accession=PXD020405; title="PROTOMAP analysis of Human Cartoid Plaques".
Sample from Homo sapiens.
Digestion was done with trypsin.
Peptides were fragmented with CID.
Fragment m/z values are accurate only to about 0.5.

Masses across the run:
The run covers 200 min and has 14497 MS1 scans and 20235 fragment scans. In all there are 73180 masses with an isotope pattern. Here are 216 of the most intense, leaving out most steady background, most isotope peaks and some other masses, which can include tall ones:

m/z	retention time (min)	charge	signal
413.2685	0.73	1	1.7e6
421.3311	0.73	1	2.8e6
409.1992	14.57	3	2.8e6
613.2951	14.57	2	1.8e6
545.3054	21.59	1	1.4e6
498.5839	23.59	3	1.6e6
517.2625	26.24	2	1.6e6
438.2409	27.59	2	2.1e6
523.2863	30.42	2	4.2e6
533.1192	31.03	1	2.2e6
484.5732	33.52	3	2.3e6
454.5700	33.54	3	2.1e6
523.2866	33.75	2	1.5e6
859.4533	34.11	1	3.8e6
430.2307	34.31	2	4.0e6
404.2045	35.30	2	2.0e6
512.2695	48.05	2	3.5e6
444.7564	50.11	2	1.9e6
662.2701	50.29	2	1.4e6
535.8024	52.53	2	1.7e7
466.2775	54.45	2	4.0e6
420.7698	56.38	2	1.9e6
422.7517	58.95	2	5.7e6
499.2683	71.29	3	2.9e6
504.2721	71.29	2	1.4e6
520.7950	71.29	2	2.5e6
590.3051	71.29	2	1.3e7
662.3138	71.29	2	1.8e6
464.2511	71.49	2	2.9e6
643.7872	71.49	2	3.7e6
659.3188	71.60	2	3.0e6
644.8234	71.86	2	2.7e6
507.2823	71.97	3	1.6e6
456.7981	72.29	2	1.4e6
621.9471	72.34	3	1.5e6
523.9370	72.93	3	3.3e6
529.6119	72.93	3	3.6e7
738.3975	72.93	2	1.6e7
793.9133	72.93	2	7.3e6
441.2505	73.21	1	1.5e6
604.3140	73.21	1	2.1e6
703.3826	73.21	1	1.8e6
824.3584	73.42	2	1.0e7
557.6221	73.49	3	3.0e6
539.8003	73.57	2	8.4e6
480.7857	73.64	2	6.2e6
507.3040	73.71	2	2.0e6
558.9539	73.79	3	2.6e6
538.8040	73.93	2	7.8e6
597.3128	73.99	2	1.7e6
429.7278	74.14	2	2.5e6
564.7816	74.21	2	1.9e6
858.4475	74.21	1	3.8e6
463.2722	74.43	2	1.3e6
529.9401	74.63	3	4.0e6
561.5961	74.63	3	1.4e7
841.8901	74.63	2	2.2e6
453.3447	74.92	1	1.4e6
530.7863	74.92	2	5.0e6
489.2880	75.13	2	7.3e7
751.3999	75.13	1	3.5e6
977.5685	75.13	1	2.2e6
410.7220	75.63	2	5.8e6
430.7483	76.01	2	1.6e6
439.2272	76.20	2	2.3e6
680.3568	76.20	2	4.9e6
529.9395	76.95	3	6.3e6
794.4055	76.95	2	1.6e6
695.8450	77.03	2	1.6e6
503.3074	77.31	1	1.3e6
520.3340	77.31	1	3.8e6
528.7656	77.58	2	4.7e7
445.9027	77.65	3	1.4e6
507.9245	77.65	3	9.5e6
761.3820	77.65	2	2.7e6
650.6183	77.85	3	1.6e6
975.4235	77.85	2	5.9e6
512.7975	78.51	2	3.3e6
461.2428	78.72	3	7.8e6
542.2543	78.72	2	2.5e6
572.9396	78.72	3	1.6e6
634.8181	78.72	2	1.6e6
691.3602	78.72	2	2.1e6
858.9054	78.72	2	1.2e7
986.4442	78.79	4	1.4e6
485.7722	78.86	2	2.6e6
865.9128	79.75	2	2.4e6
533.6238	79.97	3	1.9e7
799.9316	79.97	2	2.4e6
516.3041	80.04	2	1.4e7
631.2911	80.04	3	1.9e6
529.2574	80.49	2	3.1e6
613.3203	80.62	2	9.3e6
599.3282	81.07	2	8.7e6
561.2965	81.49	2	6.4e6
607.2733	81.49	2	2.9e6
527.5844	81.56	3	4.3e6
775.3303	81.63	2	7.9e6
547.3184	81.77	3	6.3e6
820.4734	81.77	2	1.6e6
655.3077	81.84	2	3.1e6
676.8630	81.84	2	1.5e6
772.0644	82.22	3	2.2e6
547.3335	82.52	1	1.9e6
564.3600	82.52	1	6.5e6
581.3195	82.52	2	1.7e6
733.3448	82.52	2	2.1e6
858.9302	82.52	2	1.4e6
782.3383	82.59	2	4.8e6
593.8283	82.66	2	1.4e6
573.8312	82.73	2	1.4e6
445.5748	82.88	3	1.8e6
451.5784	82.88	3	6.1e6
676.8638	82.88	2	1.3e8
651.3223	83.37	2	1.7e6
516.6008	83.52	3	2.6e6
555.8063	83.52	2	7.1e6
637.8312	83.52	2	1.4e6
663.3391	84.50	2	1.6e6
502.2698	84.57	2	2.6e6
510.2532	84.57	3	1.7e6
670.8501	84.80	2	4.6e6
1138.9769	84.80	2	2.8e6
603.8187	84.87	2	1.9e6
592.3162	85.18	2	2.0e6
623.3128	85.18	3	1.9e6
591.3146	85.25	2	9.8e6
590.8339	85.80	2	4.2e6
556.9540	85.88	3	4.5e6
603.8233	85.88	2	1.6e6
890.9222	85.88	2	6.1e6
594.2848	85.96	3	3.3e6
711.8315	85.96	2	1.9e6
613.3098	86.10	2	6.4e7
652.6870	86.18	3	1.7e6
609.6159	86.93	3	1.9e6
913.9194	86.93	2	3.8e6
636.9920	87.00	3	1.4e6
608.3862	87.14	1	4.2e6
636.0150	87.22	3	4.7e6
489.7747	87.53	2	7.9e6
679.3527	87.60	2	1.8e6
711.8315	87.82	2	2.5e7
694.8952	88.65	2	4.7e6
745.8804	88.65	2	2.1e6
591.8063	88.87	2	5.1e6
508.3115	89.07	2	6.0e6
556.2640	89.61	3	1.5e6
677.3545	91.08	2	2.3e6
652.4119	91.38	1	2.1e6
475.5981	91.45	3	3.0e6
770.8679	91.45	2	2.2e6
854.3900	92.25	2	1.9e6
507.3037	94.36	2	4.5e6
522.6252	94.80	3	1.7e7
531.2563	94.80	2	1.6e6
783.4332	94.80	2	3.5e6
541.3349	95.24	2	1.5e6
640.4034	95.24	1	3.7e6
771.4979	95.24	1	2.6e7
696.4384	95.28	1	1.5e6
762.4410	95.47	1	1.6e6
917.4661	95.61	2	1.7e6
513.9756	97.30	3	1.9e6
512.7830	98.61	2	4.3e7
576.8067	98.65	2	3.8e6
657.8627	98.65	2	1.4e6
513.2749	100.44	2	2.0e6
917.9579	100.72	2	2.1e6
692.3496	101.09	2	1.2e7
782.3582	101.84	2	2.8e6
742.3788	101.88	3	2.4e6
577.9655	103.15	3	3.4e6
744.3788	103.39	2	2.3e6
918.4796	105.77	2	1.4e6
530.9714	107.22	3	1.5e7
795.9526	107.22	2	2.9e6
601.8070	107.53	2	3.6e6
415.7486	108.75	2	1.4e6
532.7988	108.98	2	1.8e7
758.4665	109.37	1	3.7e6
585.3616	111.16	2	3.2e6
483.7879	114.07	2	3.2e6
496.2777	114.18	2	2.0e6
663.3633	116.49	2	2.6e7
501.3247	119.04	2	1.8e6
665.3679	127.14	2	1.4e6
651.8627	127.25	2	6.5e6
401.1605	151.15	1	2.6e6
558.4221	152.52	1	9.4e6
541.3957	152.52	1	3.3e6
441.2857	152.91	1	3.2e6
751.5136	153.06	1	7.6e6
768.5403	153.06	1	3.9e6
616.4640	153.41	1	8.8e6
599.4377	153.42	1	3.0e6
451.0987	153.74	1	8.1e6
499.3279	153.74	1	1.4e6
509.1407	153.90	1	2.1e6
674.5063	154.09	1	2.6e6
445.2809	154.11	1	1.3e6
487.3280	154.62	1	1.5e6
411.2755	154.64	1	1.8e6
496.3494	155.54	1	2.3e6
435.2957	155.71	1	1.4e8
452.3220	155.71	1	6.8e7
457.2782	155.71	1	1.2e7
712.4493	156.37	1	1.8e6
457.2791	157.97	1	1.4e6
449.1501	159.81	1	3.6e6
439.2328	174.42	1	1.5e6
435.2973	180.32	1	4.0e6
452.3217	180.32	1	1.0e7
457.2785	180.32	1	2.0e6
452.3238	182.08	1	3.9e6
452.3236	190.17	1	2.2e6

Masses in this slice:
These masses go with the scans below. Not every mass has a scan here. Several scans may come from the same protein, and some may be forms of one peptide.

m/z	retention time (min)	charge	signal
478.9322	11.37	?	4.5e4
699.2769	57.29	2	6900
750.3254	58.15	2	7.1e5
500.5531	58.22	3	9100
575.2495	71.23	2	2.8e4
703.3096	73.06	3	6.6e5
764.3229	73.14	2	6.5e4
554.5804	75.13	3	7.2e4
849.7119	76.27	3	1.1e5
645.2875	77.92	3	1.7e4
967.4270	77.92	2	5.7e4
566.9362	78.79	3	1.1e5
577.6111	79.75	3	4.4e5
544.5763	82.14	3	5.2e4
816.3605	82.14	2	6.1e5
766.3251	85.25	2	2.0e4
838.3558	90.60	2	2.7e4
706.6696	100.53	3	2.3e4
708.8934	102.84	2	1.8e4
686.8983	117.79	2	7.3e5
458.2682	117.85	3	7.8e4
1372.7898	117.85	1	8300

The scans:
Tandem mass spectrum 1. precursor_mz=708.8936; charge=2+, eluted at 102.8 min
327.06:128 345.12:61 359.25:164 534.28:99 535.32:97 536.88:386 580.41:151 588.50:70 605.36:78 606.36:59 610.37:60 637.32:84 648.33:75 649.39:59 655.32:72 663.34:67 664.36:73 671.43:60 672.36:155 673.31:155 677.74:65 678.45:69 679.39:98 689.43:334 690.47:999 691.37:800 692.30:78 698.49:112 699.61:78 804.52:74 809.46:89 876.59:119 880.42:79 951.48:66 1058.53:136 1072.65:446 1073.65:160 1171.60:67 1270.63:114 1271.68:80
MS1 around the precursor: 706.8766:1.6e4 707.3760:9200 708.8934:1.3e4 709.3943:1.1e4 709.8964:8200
Ranked matches:
- (fo)-QTSPVSAM(ox)LVLVK | 90%
Peak identities:
327.06 128 b3-H2O
345.12 61 b3
359.25 164 y3
534.28 99 ?
535.32 97 ?
536.88 386 y10²⁺
580.41 151 y11²⁺
588.50 70 ?
605.36 78 ?
606.36 59 ?
610.37 60 b6-H2O
637.32 84 ?
648.33 75 ?
649.39 59 ?
655.32 72 ?
663.34 67 ?
664.36 73 ?
671.43 60 a7
672.36 155 ?
673.31 155 ?
677.74 65 ?
678.45 69 ?
679.39 98 ?
689.43 334 ?
690.47 999 ?
691.37 800 ?
692.30 78 ?
698.49 112 ?
699.61 78 ?
804.52 74 ?
809.46 89 ?
876.59 119 y8
880.42 79 ?
951.48 66 ?
1058.53 136 b10
1072.65 446 y10
1073.65 160 y10 iso1
1171.60 67 b11
1270.63 114 b12
1271.68 80 b12 iso1

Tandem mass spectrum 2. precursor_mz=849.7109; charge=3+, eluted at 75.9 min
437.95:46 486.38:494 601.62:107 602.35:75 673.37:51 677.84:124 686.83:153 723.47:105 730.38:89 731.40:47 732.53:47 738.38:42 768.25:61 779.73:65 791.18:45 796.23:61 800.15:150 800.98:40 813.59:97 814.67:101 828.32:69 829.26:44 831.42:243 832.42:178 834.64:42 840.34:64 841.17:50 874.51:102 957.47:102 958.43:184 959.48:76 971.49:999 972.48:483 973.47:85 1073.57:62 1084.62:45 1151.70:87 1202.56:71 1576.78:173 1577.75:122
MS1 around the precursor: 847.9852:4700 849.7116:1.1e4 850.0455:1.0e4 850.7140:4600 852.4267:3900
Ranked matches:
- RGEQC(cam)VDIDEC(cam)TIPPYC(pam)HQR | 35%
- something else | 65%
Peak identities:
437.95 46 y6²⁺
486.38 494 y7²⁺
601.62 107 b10²⁺
602.35 75 ?
673.37 51 ?
677.84 124 ?
686.83 153 ?
723.47 105 b12-H2O²⁺
730.38 89 b6
731.40 47 b6 iso1
732.53 47 b12²⁺
738.38 42 ?
768.25 61 ?
779.73 65 ?
791.18 45 ?
796.23 61 ?
800.15 150 ?
800.98 40 ?
813.59 97 ?
814.67 101 ?
828.32 69 ?
829.26 44 ?
831.42 243 ?
832.42 178 ?
834.64 42 ?
840.34 64 ?
841.17 50 ?
874.51 102 y6
957.47 102 ?
958.43 184 b8
959.48 76 b8 iso1
971.49 999 y7
972.48 483 y7 iso1
973.47 85 ?
1073.57 62 b9
1084.62 45 y8
1151.70 87 ?
1202.56 71 b10
1576.78 173 b13
1577.75 122 b13 iso1

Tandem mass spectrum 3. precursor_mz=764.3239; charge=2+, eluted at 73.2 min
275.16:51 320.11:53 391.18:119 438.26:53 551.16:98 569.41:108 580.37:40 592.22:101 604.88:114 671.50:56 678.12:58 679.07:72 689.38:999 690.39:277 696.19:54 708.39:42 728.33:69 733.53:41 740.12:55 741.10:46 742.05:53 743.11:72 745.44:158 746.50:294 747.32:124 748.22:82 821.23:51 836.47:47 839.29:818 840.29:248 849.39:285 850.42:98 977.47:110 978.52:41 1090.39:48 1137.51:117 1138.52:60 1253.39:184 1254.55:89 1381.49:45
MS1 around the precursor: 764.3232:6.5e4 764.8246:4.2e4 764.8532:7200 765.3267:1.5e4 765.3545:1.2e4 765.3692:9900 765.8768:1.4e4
Ranked matches:
- (fo)-GSFAC(cam)QC(cam)PPGYQK | 90%
Peak identities:
275.16 51 y2
320.11 53 b3
391.18 119 b4
438.26 53 y3
551.16 98 b5
569.41 108 y9²⁺
580.37 40 ?
592.22 101 y5
604.88 114 y10²⁺
671.50 56 ?
678.12 58 ?
679.07 72 ?
689.38 999 y6
690.39 277 y6 iso1
696.19 54 ?
708.39 42 ?
728.33 69 ?
733.53 41 ?
740.12 55 ?
741.10 46 ?
742.05 53 ?
743.11 72 ?
745.44 158 ?
746.50 294 ?
747.32 124 ?
748.22 82 ?
821.23 51 b7-H2O
836.47 47 ?
839.29 818 b7
840.29 248 b7 iso1
849.39 285 y7
850.42 98 y7 iso1
977.47 110 y8
978.52 41 y8 iso1
1090.39 48 b10
1137.51 117 y9
1138.52 60 y9 iso1
1253.39 184 b11
1254.55 89 b11 iso1
1381.49 45 b12

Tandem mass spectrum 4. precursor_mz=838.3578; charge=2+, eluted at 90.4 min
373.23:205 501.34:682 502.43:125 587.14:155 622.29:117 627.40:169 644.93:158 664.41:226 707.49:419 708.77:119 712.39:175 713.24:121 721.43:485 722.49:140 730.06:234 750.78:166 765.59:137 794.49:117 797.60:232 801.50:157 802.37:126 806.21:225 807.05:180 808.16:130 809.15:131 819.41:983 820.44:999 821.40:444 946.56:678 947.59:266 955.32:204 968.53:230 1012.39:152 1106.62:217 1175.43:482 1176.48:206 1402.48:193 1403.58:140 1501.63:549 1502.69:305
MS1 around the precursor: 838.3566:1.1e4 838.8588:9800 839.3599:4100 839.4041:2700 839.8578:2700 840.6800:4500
Ranked matches:
- (fo)-FSC(cam)M(ox)C(cam)PQGYQVVR | 90%
Peak identities:
373.23 205 y3
501.34 682 y4
502.43 125 y4 iso1
587.14 155 ?
622.29 117 ?
627.40 169 y10²⁺
644.93 158 ?
664.41 226 y5
707.49 419 y11²⁺
708.77 119 ?
712.39 175 ?
713.24 121 ?
721.43 485 y6
722.49 140 y6 iso1
730.06 234 ?
750.78 166 y12²⁺
765.59 137 ?
794.49 117 ?
797.60 232 ?
801.50 157 ?
802.37 126 ?
806.21 225 ?
807.05 180 ?
808.16 130 ?
809.15 131 ?
819.41 983 ?
820.44 999 ?
821.40 444 ?
946.56 678 y8
947.59 266 y8 iso1
955.32 204 b7
968.53 230 ?
1012.39 152 b8
1106.62 217 y9
1175.43 482 b9
1176.48 206 b9 iso1
1402.48 193 b11
1403.58 140 b11 iso1
1501.63 549 b12
1502.69 305 b12 iso1

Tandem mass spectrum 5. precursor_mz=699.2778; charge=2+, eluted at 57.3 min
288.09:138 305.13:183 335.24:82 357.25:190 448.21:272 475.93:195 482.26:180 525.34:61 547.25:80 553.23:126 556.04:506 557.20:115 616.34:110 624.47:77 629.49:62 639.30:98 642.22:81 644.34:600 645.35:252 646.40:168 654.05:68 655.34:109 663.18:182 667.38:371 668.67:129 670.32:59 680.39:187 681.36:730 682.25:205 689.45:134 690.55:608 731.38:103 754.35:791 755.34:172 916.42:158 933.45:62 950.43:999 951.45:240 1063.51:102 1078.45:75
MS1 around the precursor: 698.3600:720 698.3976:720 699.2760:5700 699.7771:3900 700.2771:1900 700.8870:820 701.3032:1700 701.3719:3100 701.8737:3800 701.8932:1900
Ranked matches:
- (fo)-C(cam)VC(cam)PVSNAM(ox)C(cam)R | 90%
Peak identities:
288.09 138 b2
305.13 183 ?
335.24 82 y2
357.25 190 ?
448.21 272 b3
475.93 195 y8²⁺
482.26 180 y3
525.34 61 ?
547.25 80 ?
553.23 126 y4
556.04 506 y9²⁺
557.20 115 ?
616.34 110 a5
624.47 77 ?
629.49 62 ?
639.30 98 ?
642.22 81 ?
644.34 600 b5
645.35 252 b5 iso1
646.40 168 ?
654.05 68 ?
655.34 109 ?
663.18 182 ?
667.38 371 y5
668.67 129 ?
670.32 59 ?
680.39 187 ?
681.36 730 ?
682.25 205 ?
689.45 134 ?
690.55 608 parent-H2O²⁺
731.38 103 b6
754.35 791 y6
755.34 172 y6 iso1
916.42 158 b8
933.45 62 y8-NH3
950.43 999 y8
951.45 240 y8 iso1
1063.51 102 b9
1078.45 75 ?

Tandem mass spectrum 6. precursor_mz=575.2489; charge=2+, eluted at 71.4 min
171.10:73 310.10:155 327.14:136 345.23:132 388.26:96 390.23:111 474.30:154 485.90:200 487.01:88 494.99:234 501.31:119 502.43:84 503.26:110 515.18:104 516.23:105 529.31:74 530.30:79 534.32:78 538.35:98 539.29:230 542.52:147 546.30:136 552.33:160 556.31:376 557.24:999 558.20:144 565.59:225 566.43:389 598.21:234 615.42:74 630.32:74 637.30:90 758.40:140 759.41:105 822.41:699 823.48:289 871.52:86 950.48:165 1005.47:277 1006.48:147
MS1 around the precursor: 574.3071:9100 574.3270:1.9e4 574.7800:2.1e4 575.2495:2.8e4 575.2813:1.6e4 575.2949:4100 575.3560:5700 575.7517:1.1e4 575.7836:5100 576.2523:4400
Ranked matches:
- TSSYLC(cam)QYQ | 35%
- something else | 65%
Peak identities:
171.10 73 b2-H2O
310.10 155 y2
327.14 136 ?
345.23 132 ?
388.26 96 ?
390.23 111 ?
474.30 154 ?
485.90 200 ?
487.01 88 ?
494.99 234 ?
501.31 119 ?
502.43 84 ?
503.26 110 ?
515.18 104 ?
516.23 105 ?
529.31 74 ?
530.30 79 ?
534.32 78 b5-H2O
538.35 98 ?
539.29 230 ?
542.52 147 ?
546.30 136 ?
552.33 160 b5
556.31 376 ?
557.24 999 ?
558.20 144 ?
565.59 225 ?
566.43 389 parent-H2O²⁺
598.21 234 y4
615.42 74 ?
630.32 74 ?
637.30 90 ?
758.40 140 ?
759.41 105 ?
822.41 699 b7-H2O
823.48 289 b7-H2O iso1
871.52 86 ?
950.48 165 ?
1005.47 277 ?
1006.48 147 ?

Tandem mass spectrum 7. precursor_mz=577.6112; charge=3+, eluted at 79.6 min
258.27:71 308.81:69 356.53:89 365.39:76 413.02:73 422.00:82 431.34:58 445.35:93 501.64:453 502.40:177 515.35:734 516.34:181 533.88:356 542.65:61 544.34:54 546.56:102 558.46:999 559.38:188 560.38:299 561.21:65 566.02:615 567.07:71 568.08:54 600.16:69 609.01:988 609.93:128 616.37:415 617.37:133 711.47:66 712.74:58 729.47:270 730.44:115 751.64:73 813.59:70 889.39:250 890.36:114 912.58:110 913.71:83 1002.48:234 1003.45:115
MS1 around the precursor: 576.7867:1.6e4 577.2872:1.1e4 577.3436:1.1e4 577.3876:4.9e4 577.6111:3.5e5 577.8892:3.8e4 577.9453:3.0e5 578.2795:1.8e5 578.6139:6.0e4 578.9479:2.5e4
Ranked matches:
- NPC(pam)QDPYILTPENR | 35%
- something else | 65%
Peak identities:
258.27 71 y4²⁺
308.81 69 y5²⁺
356.53 89 ?
365.39 76 y6²⁺
413.02 73 y7-H2O²⁺
422.00 82 y7²⁺
431.34 58 ?
445.35 93 b7²⁺
501.64 453 b8²⁺
502.40 177 ?
515.35 734 y4
516.34 181 y4 iso1
533.88 356 ?
542.65 61 ?
544.34 54 ?
546.56 102 ?
558.46 999 b9²⁺
559.38 188 ?
560.38 299 ?
561.21 65 ?
566.02 615 ?
567.07 71 ?
568.08 54 ?
600.16 69 ?
609.01 988 b10²⁺
609.93 128 ?
616.37 415 y5
617.37 133 y5 iso1
711.47 66 y6-H2O
712.74 58 ?
729.47 270 y6
730.44 115 y6 iso1
751.64 73 y12-H2O²⁺
813.59 70 ?
889.39 250 b7
890.36 114 b7 iso1
912.58 110 ?
913.71 83 ?
1002.48 234 b8
1003.45 115 b8 iso1

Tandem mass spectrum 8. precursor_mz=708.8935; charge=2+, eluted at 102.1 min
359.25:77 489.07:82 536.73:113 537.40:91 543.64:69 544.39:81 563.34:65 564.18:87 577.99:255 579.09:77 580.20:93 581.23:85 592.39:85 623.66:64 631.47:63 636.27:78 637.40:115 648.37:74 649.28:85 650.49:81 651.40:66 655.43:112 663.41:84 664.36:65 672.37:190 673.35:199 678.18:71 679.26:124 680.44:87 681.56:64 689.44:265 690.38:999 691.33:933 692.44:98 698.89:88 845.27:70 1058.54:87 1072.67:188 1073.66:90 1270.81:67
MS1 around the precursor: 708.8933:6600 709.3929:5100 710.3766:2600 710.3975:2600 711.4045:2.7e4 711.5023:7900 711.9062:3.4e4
Ranked matches:
- (fo)-QTSPVSAM(ox)LVLVK | 40%
- something else | 60%
Peak identities:
359.25 77 y3
489.07 82 ?
536.73 113 y10²⁺
537.40 91 ?
543.64 69 ?
544.39 81 ?
563.34 65 ?
564.18 87 ?
577.99 255 ?
579.09 77 ?
580.20 93 ?
581.23 85 ?
592.39 85 ?
623.66 64 ?
631.47 63 ?
636.27 78 ?
637.40 115 ?
648.37 74 ?
649.28 85 ?
650.49 81 ?
651.40 66 ?
655.43 112 ?
663.41 84 ?
664.36 65 ?
672.37 190 ?
673.35 199 ?
678.18 71 ?
679.26 124 ?
680.44 87 ?
681.56 64 ?
689.44 265 ?
690.38 999 ?
691.33 933 ?
692.44 98 ?
698.89 88 ?
845.27 70 ?
1058.54 87 b10
1072.67 188 y10
1073.66 90 y10 iso1
1270.81 67 b12

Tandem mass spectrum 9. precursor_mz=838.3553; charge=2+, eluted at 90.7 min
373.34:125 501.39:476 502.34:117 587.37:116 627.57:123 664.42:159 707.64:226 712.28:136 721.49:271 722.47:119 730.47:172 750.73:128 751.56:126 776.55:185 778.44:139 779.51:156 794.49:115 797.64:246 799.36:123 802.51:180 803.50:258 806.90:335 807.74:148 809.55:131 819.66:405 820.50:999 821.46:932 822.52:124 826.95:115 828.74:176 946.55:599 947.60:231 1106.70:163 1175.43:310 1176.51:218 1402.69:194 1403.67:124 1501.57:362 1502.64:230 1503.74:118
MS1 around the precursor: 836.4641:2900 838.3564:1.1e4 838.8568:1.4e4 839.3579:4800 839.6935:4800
The same precursor as scan 4 and at about the same time. Shared peaks include that scan's y3, y4, y5, y6, y8, y9, y10²⁺ and y11²⁺.
Ranked matches:
- (fo)-FSC(cam)M(ox)C(cam)PQGYQVVR | 90%
Peak identities:
373.34 125 y3
501.39 476 y4
502.34 117 y4 iso1
587.37 116 ?
627.57 123 y10²⁺
664.42 159 y5
707.64 226 y11²⁺
712.28 136 b5-H2O
721.49 271 y6
722.47 119 y6 iso1
730.47 172 b5
750.73 128 ?
751.56 126 ?
776.55 185 ?
778.44 139 ?
779.51 156 ?
794.49 115 ?
797.64 246 ?
799.36 123 a6
802.51 180 ?
803.50 258 ?
806.90 335 ?
807.74 148 ?
809.55 131 ?
819.66 405 ?
820.50 999 ?
821.46 932 ?
822.52 124 ?
826.95 115 ?
828.74 176 ?
946.55 599 y8
947.60 231 y8 iso1
1106.70 163 y9
1175.43 310 b9
1176.51 218 b9 iso1
1402.69 194 b11
1403.67 124 b11 iso1
1501.57 362 b12
1502.64 230 b12 iso1
1503.74 118 ?

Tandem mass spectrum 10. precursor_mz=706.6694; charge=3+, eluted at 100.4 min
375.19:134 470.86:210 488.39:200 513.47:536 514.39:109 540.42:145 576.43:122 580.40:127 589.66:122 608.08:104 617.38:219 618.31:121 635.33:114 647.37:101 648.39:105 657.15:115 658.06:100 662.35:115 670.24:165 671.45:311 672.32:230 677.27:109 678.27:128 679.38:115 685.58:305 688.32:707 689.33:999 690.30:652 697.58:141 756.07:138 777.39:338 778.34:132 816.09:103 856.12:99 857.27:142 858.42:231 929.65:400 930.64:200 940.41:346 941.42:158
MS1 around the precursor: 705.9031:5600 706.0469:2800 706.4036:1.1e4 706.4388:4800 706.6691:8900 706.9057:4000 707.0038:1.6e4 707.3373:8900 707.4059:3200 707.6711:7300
Ranked matches:
- LM(ox)M(ox)SLLKDDVYC(cam)ELAER | 99%
Peak identities:
375.19 134 y3
470.86 210 y7²⁺
488.39 200 y4
513.47 536 ?
514.39 109 ?
540.42 145 b9²⁺
576.43 122 ?
580.40 127 ?
589.66 122 ?
608.08 104 ?
617.38 219 y5
618.31 121 ?
635.33 114 y10²⁺
647.37 101 ?
648.39 105 ?
657.15 115 ?
658.06 100 ?
662.35 115 b11-H2O²⁺
670.24 165 ?
671.45 311 b11²⁺
672.32 230 ?
677.27 109 ?
678.27 128 ?
679.38 115 ?
685.58 305 ?
688.32 707 ?
689.33 999 ?
690.30 652 ?
697.58 141 ?
756.07 138 y12²⁺
777.39 338 y6
778.34 132 y6 iso1
816.09 103 b13²⁺
856.12 99 y14²⁺
857.27 142 ?
858.42 231 ?
929.65 400 y15²⁺
930.64 200 ?
940.41 346 y7
941.42 158 y7 iso1

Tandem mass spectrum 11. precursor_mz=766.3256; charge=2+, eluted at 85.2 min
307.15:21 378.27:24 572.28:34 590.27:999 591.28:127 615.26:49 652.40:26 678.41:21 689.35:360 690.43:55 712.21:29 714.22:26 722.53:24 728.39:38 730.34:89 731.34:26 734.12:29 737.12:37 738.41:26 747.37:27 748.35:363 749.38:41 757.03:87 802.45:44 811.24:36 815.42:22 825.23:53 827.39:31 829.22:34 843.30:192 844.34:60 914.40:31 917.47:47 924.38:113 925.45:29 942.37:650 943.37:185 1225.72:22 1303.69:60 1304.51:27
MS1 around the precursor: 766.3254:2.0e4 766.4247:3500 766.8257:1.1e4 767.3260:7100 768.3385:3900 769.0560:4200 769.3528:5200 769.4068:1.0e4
Ranked matches:
- DID(-h2o)EC(cam)DIVPDAC(cam)K | 45%
- DIDE(-h2o)C(cam)DIVPDAC(cam)K | 35%
- D(-h2o)IDEC(cam)DIVPDAC(cam)K | 5%
Peak identities (best match):
307.15 21 y2
378.27 24 y3
572.28 34 y5-H2O
590.27 999 y5
591.28 127 y5 iso1
615.26 49 b5
652.40 26 y11²⁺
678.41 21 ?
689.35 360 y6
690.43 55 y6 iso1
712.21 29 b6-H2O
714.22 26 ?
722.53 24 ?
728.39 38 ?
730.34 89 b6
731.34 26 b6 iso1
734.12 29 ?
737.12 37 ?
738.41 26 ?
747.37 27 ?
748.35 363 ?
749.38 41 ?
757.03 87 parent-H2O²⁺
802.45 44 y7
811.24 36 ?
815.42 22 a7
825.23 53 ?
827.39 31 ?
829.22 34 ?
843.30 192 b7
844.34 60 b7 iso1
914.40 31 a8
917.47 47 y8
924.38 113 b8-H2O
925.45 29 b8-H2O iso1
942.37 650 b8
943.37 185 b8 iso1
1225.72 22 ?
1303.69 60 y11
1304.51 27 y11 iso1

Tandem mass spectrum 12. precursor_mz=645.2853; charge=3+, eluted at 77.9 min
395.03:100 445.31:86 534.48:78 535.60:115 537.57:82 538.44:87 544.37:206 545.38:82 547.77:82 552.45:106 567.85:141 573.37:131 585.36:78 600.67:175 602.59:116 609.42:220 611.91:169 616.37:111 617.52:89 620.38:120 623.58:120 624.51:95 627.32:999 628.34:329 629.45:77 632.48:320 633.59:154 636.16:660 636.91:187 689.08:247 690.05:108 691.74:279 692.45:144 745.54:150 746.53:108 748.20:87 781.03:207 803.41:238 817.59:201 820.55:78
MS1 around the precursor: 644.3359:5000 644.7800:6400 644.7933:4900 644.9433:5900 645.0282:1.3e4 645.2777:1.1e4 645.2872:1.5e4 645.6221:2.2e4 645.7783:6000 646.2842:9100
Ranked matches:
- TSSYLC(cam)QYQC(cam)VNEPGK | 90%
Peak identities:
395.03 100 ?
445.31 86 ?
534.48 78 ?
535.60 115 ?
537.57 82 ?
538.44 87 ?
544.37 206 y5
545.38 82 y5 iso1
547.77 82 y9²⁺
552.45 106 ?
567.85 141 ?
573.37 131 ?
585.36 78 ?
600.67 175 ?
602.59 116 ?
609.42 220 ?
611.91 169 y10²⁺
616.37 111 ?
617.52 89 ?
620.38 120 ?
623.58 120 ?
624.51 95 ?
627.32 999 ?
628.34 329 ?
629.45 77 ?
632.48 320 ?
633.59 154 ?
636.16 660 ?
636.91 187 ?
689.08 247 ?
690.05 108 ?
691.74 279 y11²⁺
692.45 144 ?
745.54 150 ?
746.53 108 ?
748.20 87 ?
781.03 207 ?
803.41 238 y7
817.59 201 b13²⁺
820.55 78 ?

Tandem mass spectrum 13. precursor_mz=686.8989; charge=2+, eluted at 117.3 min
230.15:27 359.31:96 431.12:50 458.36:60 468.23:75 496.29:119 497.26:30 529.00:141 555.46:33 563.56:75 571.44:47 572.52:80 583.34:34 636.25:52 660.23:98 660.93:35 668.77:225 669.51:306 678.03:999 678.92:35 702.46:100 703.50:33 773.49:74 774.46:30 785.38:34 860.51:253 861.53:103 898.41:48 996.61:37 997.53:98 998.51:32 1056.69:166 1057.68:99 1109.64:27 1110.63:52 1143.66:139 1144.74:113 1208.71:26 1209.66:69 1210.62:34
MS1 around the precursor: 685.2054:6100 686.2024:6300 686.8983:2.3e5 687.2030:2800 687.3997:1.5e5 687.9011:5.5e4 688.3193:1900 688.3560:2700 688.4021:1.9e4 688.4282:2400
Ranked matches:
- QTSPVSAMLVLVK | 99%
Peak identities:
230.15 27 b2
359.31 96 y3
431.12 50 ?
458.36 60 y4
468.23 75 ?
496.29 119 b5-NH3
497.26 30 b5-NH3 iso1
529.00 141 y10²⁺
555.46 33 ?
563.56 75 ?
571.44 47 y5
572.52 80 y11²⁺
583.34 34 b6-NH3
636.25 52 ?
660.23 98 ?
660.93 35 ?
668.77 225 ?
669.51 306 ?
678.03 999 parent-H2O²⁺
678.92 35 ?
702.46 100 y6
703.50 33 y6 iso1
773.49 74 y7
774.46 30 ?
785.38 34 b8-NH3
860.51 253 y8
861.53 103 y8 iso1
898.41 48 b9-NH3
996.61 37 b10-H2O
997.53 98 b10-NH3
998.51 32 b10-NH3 iso1
1056.69 166 y10
1057.68 99 y10 iso1
1109.64 27 b11-H2O
1110.63 52 b11-NH3
1143.66 139 y11
1144.74 113 y11 iso1
1208.71 26 b12-H2O
1209.66 69 b12-NH3
1210.62 34 b12-NH3 iso1

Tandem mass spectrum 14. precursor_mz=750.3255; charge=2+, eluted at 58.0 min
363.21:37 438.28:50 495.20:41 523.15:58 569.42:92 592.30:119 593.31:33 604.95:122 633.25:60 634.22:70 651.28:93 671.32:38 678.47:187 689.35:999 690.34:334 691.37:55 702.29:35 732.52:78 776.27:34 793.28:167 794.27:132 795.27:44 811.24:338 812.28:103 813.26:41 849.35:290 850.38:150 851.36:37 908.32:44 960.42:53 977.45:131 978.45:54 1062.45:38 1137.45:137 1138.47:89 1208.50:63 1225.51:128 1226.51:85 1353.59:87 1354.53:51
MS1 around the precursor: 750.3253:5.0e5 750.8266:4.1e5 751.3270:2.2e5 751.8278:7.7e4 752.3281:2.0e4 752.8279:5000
Relative to scan 3, the neutral mass is about 28.00 Da lighter. Recurring here: that scan's y3, y5, y6, y7, y8, y9, y9²⁺ and y10²⁺. Shifted by that mass: scan 3's b4 to 363.21, b5 to 523.15, b7 to 811.24, b10 to 1062.45, b11 to 1225.51.
Ranked matches:
- GSFAC(cam)QC(cam)PPGYQK | 99%
Peak identities:
363.21 37 b4
438.28 50 y3
495.20 41 ?
523.15 58 b5
569.42 92 y9²⁺
592.30 119 y5
593.31 33 y5 iso1
604.95 122 y10²⁺
633.25 60 b6-H2O
634.22 70 b6-NH3
651.28 93 b6
671.32 38 y6-H2O
678.47 187 y11²⁺
689.35 999 y6
690.34 334 y6 iso1
691.37 55 ?
702.29 35 ?
732.52 78 ?
776.27 34 ?
793.28 167 b7-H2O
794.27 132 ?
795.27 44 ?
811.24 338 b7
812.28 103 b7 iso1
813.26 41 ?
849.35 290 y7
850.38 150 y7 iso1
851.36 37 ?
908.32 44 b8
960.42 53 y8-NH3
977.45 131 y8
978.45 54 y8 iso1
1062.45 38 b10
1137.45 137 y9
1138.47 89 y9 iso1
1208.50 63 ?
1225.51 128 b11
1226.51 85 b11 iso1
1353.59 87 b12
1354.53 51 b12 iso1

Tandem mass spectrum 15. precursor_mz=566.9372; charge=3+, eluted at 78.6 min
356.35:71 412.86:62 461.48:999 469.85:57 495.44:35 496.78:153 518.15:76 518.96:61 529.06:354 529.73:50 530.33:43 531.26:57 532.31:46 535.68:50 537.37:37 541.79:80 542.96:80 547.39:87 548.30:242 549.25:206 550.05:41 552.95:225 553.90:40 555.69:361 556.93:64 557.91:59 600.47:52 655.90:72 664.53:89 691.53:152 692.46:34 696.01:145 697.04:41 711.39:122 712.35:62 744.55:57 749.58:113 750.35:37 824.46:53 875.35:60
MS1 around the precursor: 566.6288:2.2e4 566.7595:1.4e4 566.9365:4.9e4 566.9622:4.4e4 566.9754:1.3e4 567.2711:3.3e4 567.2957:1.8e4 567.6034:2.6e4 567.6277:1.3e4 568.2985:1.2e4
Ranked matches:
- NPC(cam)QDPYILTPE(-h2o)NR | 35%
- something else | 65%
Peak identities:
356.35 71 ?
412.86 62 y7²⁺
461.48 999 ?
469.85 57 ?
495.44 35 ?
496.78 153 ?
518.15 76 ?
518.96 61 ?
529.06 354 ?
529.73 50 ?
530.33 43 ?
531.26 57 ?
532.31 46 ?
535.68 50 ?
537.37 37 ?
541.79 80 ?
542.96 80 ?
547.39 87 ?
548.30 242 ?
549.25 206 ?
550.05 41 ?
552.95 225 ?
553.90 40 ?
555.69 361 ?
556.93 64 ?
557.91 59 ?
600.47 52 y10²⁺
655.90 72 ?
664.53 89 y11²⁺
691.53 152 ?
692.46 34 ?
696.01 145 ?
697.04 41 ?
711.39 122 y6
712.35 62 ?
744.55 57 y12²⁺
749.58 113 ?
750.35 37 ?
824.46 53 y7
875.35 60 b7

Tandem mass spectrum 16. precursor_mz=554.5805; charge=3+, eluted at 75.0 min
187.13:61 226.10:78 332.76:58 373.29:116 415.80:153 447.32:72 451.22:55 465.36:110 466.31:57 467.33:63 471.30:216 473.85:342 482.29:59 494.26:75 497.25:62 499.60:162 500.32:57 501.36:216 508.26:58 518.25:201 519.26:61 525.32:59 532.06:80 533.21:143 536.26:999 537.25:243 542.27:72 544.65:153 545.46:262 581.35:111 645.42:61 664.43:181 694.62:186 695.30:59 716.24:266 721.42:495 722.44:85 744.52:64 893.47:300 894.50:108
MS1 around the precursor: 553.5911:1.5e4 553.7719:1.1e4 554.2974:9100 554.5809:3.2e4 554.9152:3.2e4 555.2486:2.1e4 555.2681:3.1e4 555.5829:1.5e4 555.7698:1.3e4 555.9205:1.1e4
Ranked matches: unknown

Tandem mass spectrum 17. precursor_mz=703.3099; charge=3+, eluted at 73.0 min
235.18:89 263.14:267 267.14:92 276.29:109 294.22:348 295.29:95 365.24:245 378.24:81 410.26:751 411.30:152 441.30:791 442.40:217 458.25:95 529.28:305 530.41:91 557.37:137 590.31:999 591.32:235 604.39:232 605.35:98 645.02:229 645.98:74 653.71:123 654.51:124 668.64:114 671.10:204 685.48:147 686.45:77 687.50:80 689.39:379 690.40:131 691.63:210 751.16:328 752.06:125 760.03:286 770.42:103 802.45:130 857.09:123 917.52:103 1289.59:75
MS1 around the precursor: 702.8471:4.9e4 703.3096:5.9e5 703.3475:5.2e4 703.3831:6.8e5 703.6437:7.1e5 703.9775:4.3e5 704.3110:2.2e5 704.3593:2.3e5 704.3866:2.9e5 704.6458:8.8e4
Ranked matches:
- QQC(pam)KDIDEC(cam)DIVPDAC(cam)K | 35%
- something else | 65%
Peak identities:
235.18 89 ?
263.14 267 ?
267.14 92 ?
276.29 109 ?
294.22 348 ?
295.29 95 ?
365.24 245 ?
378.24 81 y3
410.26 751 ?
411.30 152 ?
441.30 791 ?
442.40 217 ?
458.25 95 ?
529.28 305 ?
530.41 91 ?
557.37 137 ?
590.31 999 y5
591.32 235 y5 iso1
604.39 232 ?
605.35 98 ?
645.02 229 b10-H2O²⁺
645.98 74 ?
653.71 123 b10²⁺
654.51 124 ?
668.64 114 ?
671.10 204 ?
685.48 147 ?
686.45 77 ?
687.50 80 ?
689.39 379 y6
690.40 131 y6 iso1
691.63 210 ?
751.16 328 b12-H2O²⁺
752.06 125 ?
760.03 286 b12²⁺
770.42 103 b6-NH3
802.45 130 y7
857.09 123 b14-H2O²⁺
917.52 103 y8
1289.59 75 b10-NH3

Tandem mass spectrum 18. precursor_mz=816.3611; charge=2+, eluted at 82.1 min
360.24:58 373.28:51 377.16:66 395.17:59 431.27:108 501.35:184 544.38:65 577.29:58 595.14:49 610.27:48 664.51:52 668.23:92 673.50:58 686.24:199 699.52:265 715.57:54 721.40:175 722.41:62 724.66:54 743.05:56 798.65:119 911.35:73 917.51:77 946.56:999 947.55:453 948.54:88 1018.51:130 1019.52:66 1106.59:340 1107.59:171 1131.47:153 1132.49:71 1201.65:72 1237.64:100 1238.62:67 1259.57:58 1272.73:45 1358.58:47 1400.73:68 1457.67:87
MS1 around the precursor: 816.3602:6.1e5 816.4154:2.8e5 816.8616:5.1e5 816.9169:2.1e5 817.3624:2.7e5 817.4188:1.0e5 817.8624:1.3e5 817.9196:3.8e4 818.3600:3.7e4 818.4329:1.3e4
Relative to scan 9, the neutral mass is about 43.99 Da lighter. Recurring here: that scan's y3, y4, y5, y6, y8 and y9. Moved by the same mass: that scan's b5 to 686.24, b9 to 1131.47, b11 to 1358.58, b12 to 1457.67.
Ranked matches:
- FSC(cam)MC(cam)PQGYQVVR | 99%
Peak identities:
360.24 58 ?
373.28 51 y3
377.16 66 b3-H2O
395.17 59 b3
431.27 108 ?
501.35 184 y4
544.38 65 ?
577.29 58 ?
595.14 49 ?
610.27 48 ?
664.51 52 y5
668.23 92 b5-H2O
673.50 58 ?
686.24 199 b5
699.52 265 y11²⁺
715.57 54 ?
721.40 175 y6
722.41 62 y6 iso1
724.66 54 ?
743.05 56 y12²⁺
798.65 119 ?
911.35 73 b7
917.51 77 ?
946.56 999 y8
947.55 453 y8 iso1
948.54 88 ?
1018.51 130 ?
1019.52 66 ?
1106.59 340 y9
1107.59 171 y9 iso1
1131.47 153 b9
1132.49 71 b9 iso1
1201.65 72 ?
1237.64 100 y10
1238.62 67 y10 iso1
1259.57 58 b10
1272.73 45 ?
1358.58 47 b11
1400.73 68 ?
1457.67 87 b12

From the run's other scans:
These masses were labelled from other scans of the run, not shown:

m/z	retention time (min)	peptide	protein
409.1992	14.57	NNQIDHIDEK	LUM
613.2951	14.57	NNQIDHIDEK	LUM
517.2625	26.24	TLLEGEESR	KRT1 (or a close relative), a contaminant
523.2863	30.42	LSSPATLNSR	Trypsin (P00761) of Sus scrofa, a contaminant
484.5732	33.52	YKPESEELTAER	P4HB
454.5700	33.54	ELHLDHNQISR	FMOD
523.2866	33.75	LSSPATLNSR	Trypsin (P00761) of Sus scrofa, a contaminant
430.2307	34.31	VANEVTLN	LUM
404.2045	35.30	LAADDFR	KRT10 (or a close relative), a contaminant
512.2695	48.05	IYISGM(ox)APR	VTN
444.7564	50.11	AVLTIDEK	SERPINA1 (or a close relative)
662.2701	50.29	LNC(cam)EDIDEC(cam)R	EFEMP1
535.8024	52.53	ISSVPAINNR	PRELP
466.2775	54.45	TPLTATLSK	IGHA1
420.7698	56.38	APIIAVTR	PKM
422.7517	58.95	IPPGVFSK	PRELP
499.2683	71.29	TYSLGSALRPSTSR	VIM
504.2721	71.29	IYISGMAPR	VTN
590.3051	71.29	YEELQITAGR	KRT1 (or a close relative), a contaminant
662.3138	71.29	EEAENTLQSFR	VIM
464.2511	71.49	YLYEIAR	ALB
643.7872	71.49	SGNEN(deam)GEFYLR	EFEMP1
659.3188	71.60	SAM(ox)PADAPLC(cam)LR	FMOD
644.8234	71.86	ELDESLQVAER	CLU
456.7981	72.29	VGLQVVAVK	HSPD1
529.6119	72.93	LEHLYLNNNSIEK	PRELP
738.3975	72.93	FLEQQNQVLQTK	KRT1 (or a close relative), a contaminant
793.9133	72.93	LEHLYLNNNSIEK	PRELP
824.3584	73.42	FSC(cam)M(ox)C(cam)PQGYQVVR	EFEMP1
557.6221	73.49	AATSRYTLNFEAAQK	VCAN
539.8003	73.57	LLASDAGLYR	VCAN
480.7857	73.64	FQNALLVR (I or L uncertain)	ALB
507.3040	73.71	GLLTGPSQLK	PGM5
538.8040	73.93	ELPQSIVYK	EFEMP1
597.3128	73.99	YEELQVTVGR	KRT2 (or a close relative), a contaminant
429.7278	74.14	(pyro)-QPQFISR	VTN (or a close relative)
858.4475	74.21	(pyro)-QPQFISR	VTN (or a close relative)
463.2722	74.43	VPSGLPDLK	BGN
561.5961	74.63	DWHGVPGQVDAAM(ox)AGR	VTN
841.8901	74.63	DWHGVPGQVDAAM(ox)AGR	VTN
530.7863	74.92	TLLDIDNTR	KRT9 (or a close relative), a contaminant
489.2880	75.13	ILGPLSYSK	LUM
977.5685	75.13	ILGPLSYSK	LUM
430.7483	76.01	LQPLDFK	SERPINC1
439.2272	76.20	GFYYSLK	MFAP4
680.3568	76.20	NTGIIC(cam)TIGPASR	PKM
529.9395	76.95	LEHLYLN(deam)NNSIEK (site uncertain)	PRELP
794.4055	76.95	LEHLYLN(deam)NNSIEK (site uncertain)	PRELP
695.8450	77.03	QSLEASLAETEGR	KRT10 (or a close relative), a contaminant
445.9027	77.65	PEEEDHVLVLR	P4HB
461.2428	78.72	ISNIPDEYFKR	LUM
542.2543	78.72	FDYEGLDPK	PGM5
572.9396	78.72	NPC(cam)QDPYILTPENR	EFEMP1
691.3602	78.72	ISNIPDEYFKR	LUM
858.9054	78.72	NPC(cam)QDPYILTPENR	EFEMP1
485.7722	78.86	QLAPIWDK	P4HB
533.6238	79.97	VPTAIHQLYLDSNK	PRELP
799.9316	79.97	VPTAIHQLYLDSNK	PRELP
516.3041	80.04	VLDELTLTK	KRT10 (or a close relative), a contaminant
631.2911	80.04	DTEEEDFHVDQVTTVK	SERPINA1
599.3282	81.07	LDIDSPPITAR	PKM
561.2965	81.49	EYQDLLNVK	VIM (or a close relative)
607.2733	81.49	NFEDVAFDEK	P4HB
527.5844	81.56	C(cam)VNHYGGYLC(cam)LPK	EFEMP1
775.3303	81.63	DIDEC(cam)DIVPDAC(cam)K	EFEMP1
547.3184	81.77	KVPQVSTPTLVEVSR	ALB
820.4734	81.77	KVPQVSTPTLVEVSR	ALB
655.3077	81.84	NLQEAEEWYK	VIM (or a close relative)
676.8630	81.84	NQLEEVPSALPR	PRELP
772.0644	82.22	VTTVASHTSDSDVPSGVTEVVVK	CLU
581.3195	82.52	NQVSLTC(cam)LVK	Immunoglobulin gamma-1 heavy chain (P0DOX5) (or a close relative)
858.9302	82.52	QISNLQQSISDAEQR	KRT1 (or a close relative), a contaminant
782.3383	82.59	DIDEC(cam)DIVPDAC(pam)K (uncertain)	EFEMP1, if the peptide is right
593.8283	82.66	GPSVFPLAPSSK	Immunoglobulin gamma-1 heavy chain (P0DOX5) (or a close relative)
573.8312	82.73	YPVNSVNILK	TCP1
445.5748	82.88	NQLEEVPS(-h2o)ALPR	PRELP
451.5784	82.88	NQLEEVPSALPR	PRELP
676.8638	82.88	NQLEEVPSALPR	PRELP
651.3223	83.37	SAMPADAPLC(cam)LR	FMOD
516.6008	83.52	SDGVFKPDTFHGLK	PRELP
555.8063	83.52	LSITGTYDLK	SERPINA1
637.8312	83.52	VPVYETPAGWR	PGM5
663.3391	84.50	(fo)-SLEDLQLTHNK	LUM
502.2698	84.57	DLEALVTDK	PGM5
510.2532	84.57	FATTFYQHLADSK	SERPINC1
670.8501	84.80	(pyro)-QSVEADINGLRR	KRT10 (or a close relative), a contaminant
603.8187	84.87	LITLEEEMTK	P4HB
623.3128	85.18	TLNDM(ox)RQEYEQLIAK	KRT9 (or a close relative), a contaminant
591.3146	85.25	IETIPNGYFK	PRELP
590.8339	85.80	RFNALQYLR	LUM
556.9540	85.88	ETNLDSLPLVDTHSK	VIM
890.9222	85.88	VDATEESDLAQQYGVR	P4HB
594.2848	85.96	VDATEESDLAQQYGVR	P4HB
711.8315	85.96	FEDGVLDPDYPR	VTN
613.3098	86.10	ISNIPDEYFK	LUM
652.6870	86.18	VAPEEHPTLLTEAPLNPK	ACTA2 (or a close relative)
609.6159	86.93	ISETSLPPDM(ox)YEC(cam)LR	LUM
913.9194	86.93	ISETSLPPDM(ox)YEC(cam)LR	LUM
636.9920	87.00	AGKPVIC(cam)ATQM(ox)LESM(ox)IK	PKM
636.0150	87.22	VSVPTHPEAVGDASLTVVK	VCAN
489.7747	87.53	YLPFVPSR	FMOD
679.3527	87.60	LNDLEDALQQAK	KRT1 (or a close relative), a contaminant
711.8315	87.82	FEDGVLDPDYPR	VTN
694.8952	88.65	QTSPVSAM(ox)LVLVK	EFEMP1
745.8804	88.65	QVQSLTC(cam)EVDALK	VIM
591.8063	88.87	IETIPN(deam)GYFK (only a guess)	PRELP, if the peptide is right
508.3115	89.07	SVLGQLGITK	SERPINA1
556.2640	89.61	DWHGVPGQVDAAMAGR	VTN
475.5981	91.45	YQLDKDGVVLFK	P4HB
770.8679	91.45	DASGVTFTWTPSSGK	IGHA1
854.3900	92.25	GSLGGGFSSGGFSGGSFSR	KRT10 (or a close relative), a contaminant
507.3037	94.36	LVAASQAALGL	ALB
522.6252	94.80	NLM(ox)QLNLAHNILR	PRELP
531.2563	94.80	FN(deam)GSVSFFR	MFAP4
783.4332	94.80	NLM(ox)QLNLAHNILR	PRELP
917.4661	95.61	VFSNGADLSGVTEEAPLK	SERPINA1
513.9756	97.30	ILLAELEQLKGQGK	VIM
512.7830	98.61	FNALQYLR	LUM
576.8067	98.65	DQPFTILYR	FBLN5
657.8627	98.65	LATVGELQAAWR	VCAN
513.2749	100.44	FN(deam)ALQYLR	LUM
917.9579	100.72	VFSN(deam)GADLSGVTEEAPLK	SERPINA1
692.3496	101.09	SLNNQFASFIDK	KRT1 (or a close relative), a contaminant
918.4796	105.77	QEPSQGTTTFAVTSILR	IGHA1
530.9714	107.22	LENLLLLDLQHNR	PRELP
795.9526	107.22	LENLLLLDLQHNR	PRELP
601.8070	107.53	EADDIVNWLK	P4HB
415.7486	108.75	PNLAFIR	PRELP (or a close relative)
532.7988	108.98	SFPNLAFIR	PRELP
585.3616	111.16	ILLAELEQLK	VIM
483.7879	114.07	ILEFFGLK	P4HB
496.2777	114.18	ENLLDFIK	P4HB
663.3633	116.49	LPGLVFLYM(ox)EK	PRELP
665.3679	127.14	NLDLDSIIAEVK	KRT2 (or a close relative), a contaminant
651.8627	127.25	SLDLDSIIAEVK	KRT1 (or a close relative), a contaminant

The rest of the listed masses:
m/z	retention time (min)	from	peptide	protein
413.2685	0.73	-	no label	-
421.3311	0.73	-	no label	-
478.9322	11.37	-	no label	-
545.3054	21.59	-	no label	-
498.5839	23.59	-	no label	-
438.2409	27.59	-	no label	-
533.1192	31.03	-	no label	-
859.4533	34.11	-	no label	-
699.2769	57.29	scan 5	(fo)-C(cam)VC(cam)PVSNAM(ox)C(cam)R	EFEMP1
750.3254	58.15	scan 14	GSFAC(cam)QC(cam)PPGYQK	EFEMP1
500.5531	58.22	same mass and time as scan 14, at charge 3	GSFAC(cam)QC(cam)PPGYQK	EFEMP1
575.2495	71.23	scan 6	TSSYLC(cam)QYQ (only a guess)	EFEMP1, if the peptide is right
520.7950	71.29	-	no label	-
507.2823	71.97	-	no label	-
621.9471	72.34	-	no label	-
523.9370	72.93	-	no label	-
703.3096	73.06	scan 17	QQC(pam)KDIDEC(cam)DIVPDAC(cam)K (only a guess)	EFEMP1, if the peptide is right
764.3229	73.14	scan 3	(fo)-GSFAC(cam)QC(cam)PPGYQK	EFEMP1
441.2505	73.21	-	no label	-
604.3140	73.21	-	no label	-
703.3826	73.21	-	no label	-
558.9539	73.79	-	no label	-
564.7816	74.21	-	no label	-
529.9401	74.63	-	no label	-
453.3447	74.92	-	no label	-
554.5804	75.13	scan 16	no label	-
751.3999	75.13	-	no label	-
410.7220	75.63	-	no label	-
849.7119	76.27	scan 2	RGEQC(cam)VDIDEC(cam)TIPPYC(pam)HQR (only a guess)	EFEMP1, if the peptide is right
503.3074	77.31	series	probably a PEG-type polymer or detergent, in a series with steps of C2H4O	-
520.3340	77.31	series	probably a PEG-type polymer or detergent, in a series with steps of C2H4O	-
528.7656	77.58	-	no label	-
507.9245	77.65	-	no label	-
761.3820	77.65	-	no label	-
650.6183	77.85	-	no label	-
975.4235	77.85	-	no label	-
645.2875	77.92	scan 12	TSSYLC(cam)QYQC(cam)VNEPGK	EFEMP1
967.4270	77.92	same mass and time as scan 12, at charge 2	TSSYLC(cam)QYQC(cam)VNEPGK	EFEMP1
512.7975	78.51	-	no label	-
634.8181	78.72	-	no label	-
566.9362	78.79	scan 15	NPC(cam)QDPYILTPE(-h2o)NR (only a guess)	EFEMP1, if the peptide is right
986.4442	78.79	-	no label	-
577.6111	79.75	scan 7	NPC(pam)QDPYILTPENR (only a guess)	EFEMP1, if the peptide is right
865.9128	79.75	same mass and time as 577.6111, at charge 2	NPC(pam)QDPYILTPENR (only a guess)	EFEMP1, if the peptide is right
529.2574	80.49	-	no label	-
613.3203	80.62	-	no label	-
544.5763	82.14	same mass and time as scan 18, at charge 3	FSC(cam)MC(cam)PQGYQVVR	EFEMP1
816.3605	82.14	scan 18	FSC(cam)MC(cam)PQGYQVVR	EFEMP1
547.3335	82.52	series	probably a PEG-type polymer or detergent, in a series with steps of C2H4O	-
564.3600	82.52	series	probably a PEG-type polymer or detergent, in a series with steps of C2H4O	-
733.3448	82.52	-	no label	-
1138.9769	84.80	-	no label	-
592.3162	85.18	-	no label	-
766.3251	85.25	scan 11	DID(-h2o)EC(cam)DIVPDAC(cam)K (site uncertain)	EFEMP1
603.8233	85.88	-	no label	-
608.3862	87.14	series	probably a PEG-type polymer or detergent, in a series with steps of C2H4O	-
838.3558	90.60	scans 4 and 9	(fo)-FSC(cam)M(ox)C(cam)PQGYQVVR	EFEMP1
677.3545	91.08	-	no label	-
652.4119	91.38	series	probably a PEG-type polymer or detergent, in a series with steps of C2H4O	-
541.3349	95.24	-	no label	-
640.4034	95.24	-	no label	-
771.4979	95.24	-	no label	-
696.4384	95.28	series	probably a PEG-type polymer or detergent, in a series with steps of C2H4O	-
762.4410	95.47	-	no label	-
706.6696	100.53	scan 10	LM(ox)M(ox)SLLKDDVYC(cam)ELAER	CCDC80
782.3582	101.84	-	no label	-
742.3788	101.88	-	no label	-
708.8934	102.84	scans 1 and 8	(fo)-QTSPVSAM(ox)LVLVK	EFEMP1
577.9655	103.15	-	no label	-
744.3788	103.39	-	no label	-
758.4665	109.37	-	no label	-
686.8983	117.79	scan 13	QTSPVSAMLVLVK	EFEMP1
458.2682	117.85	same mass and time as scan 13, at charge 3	QTSPVSAMLVLVK	EFEMP1
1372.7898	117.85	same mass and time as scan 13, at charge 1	QTSPVSAMLVLVK	EFEMP1
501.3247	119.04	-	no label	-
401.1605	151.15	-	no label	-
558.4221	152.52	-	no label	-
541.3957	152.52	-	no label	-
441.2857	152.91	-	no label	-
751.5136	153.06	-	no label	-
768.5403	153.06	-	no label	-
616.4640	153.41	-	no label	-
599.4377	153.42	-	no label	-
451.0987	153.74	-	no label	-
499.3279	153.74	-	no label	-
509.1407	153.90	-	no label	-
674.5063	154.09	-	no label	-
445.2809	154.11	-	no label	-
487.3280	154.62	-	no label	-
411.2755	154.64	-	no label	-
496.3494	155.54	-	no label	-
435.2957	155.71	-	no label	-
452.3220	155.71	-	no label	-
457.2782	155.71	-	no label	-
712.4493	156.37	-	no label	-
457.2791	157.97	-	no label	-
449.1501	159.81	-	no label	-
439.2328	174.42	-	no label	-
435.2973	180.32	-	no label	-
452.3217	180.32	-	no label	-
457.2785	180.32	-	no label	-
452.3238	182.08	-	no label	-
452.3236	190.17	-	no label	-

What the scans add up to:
- Scans 1, 3, 4, 5, 9, 11, 12, 13, 14 and 18: 6 peptides of EGF-containing fibulin-like extracellular matrix protein 1 (EFEMP1, Q12805). These scans cover residues 44-56, 195-207, 300-328, 377-387 and 441-453 of its 493 residues. Scans 2, 6, 7, 8, 15 and 17 may belong here too.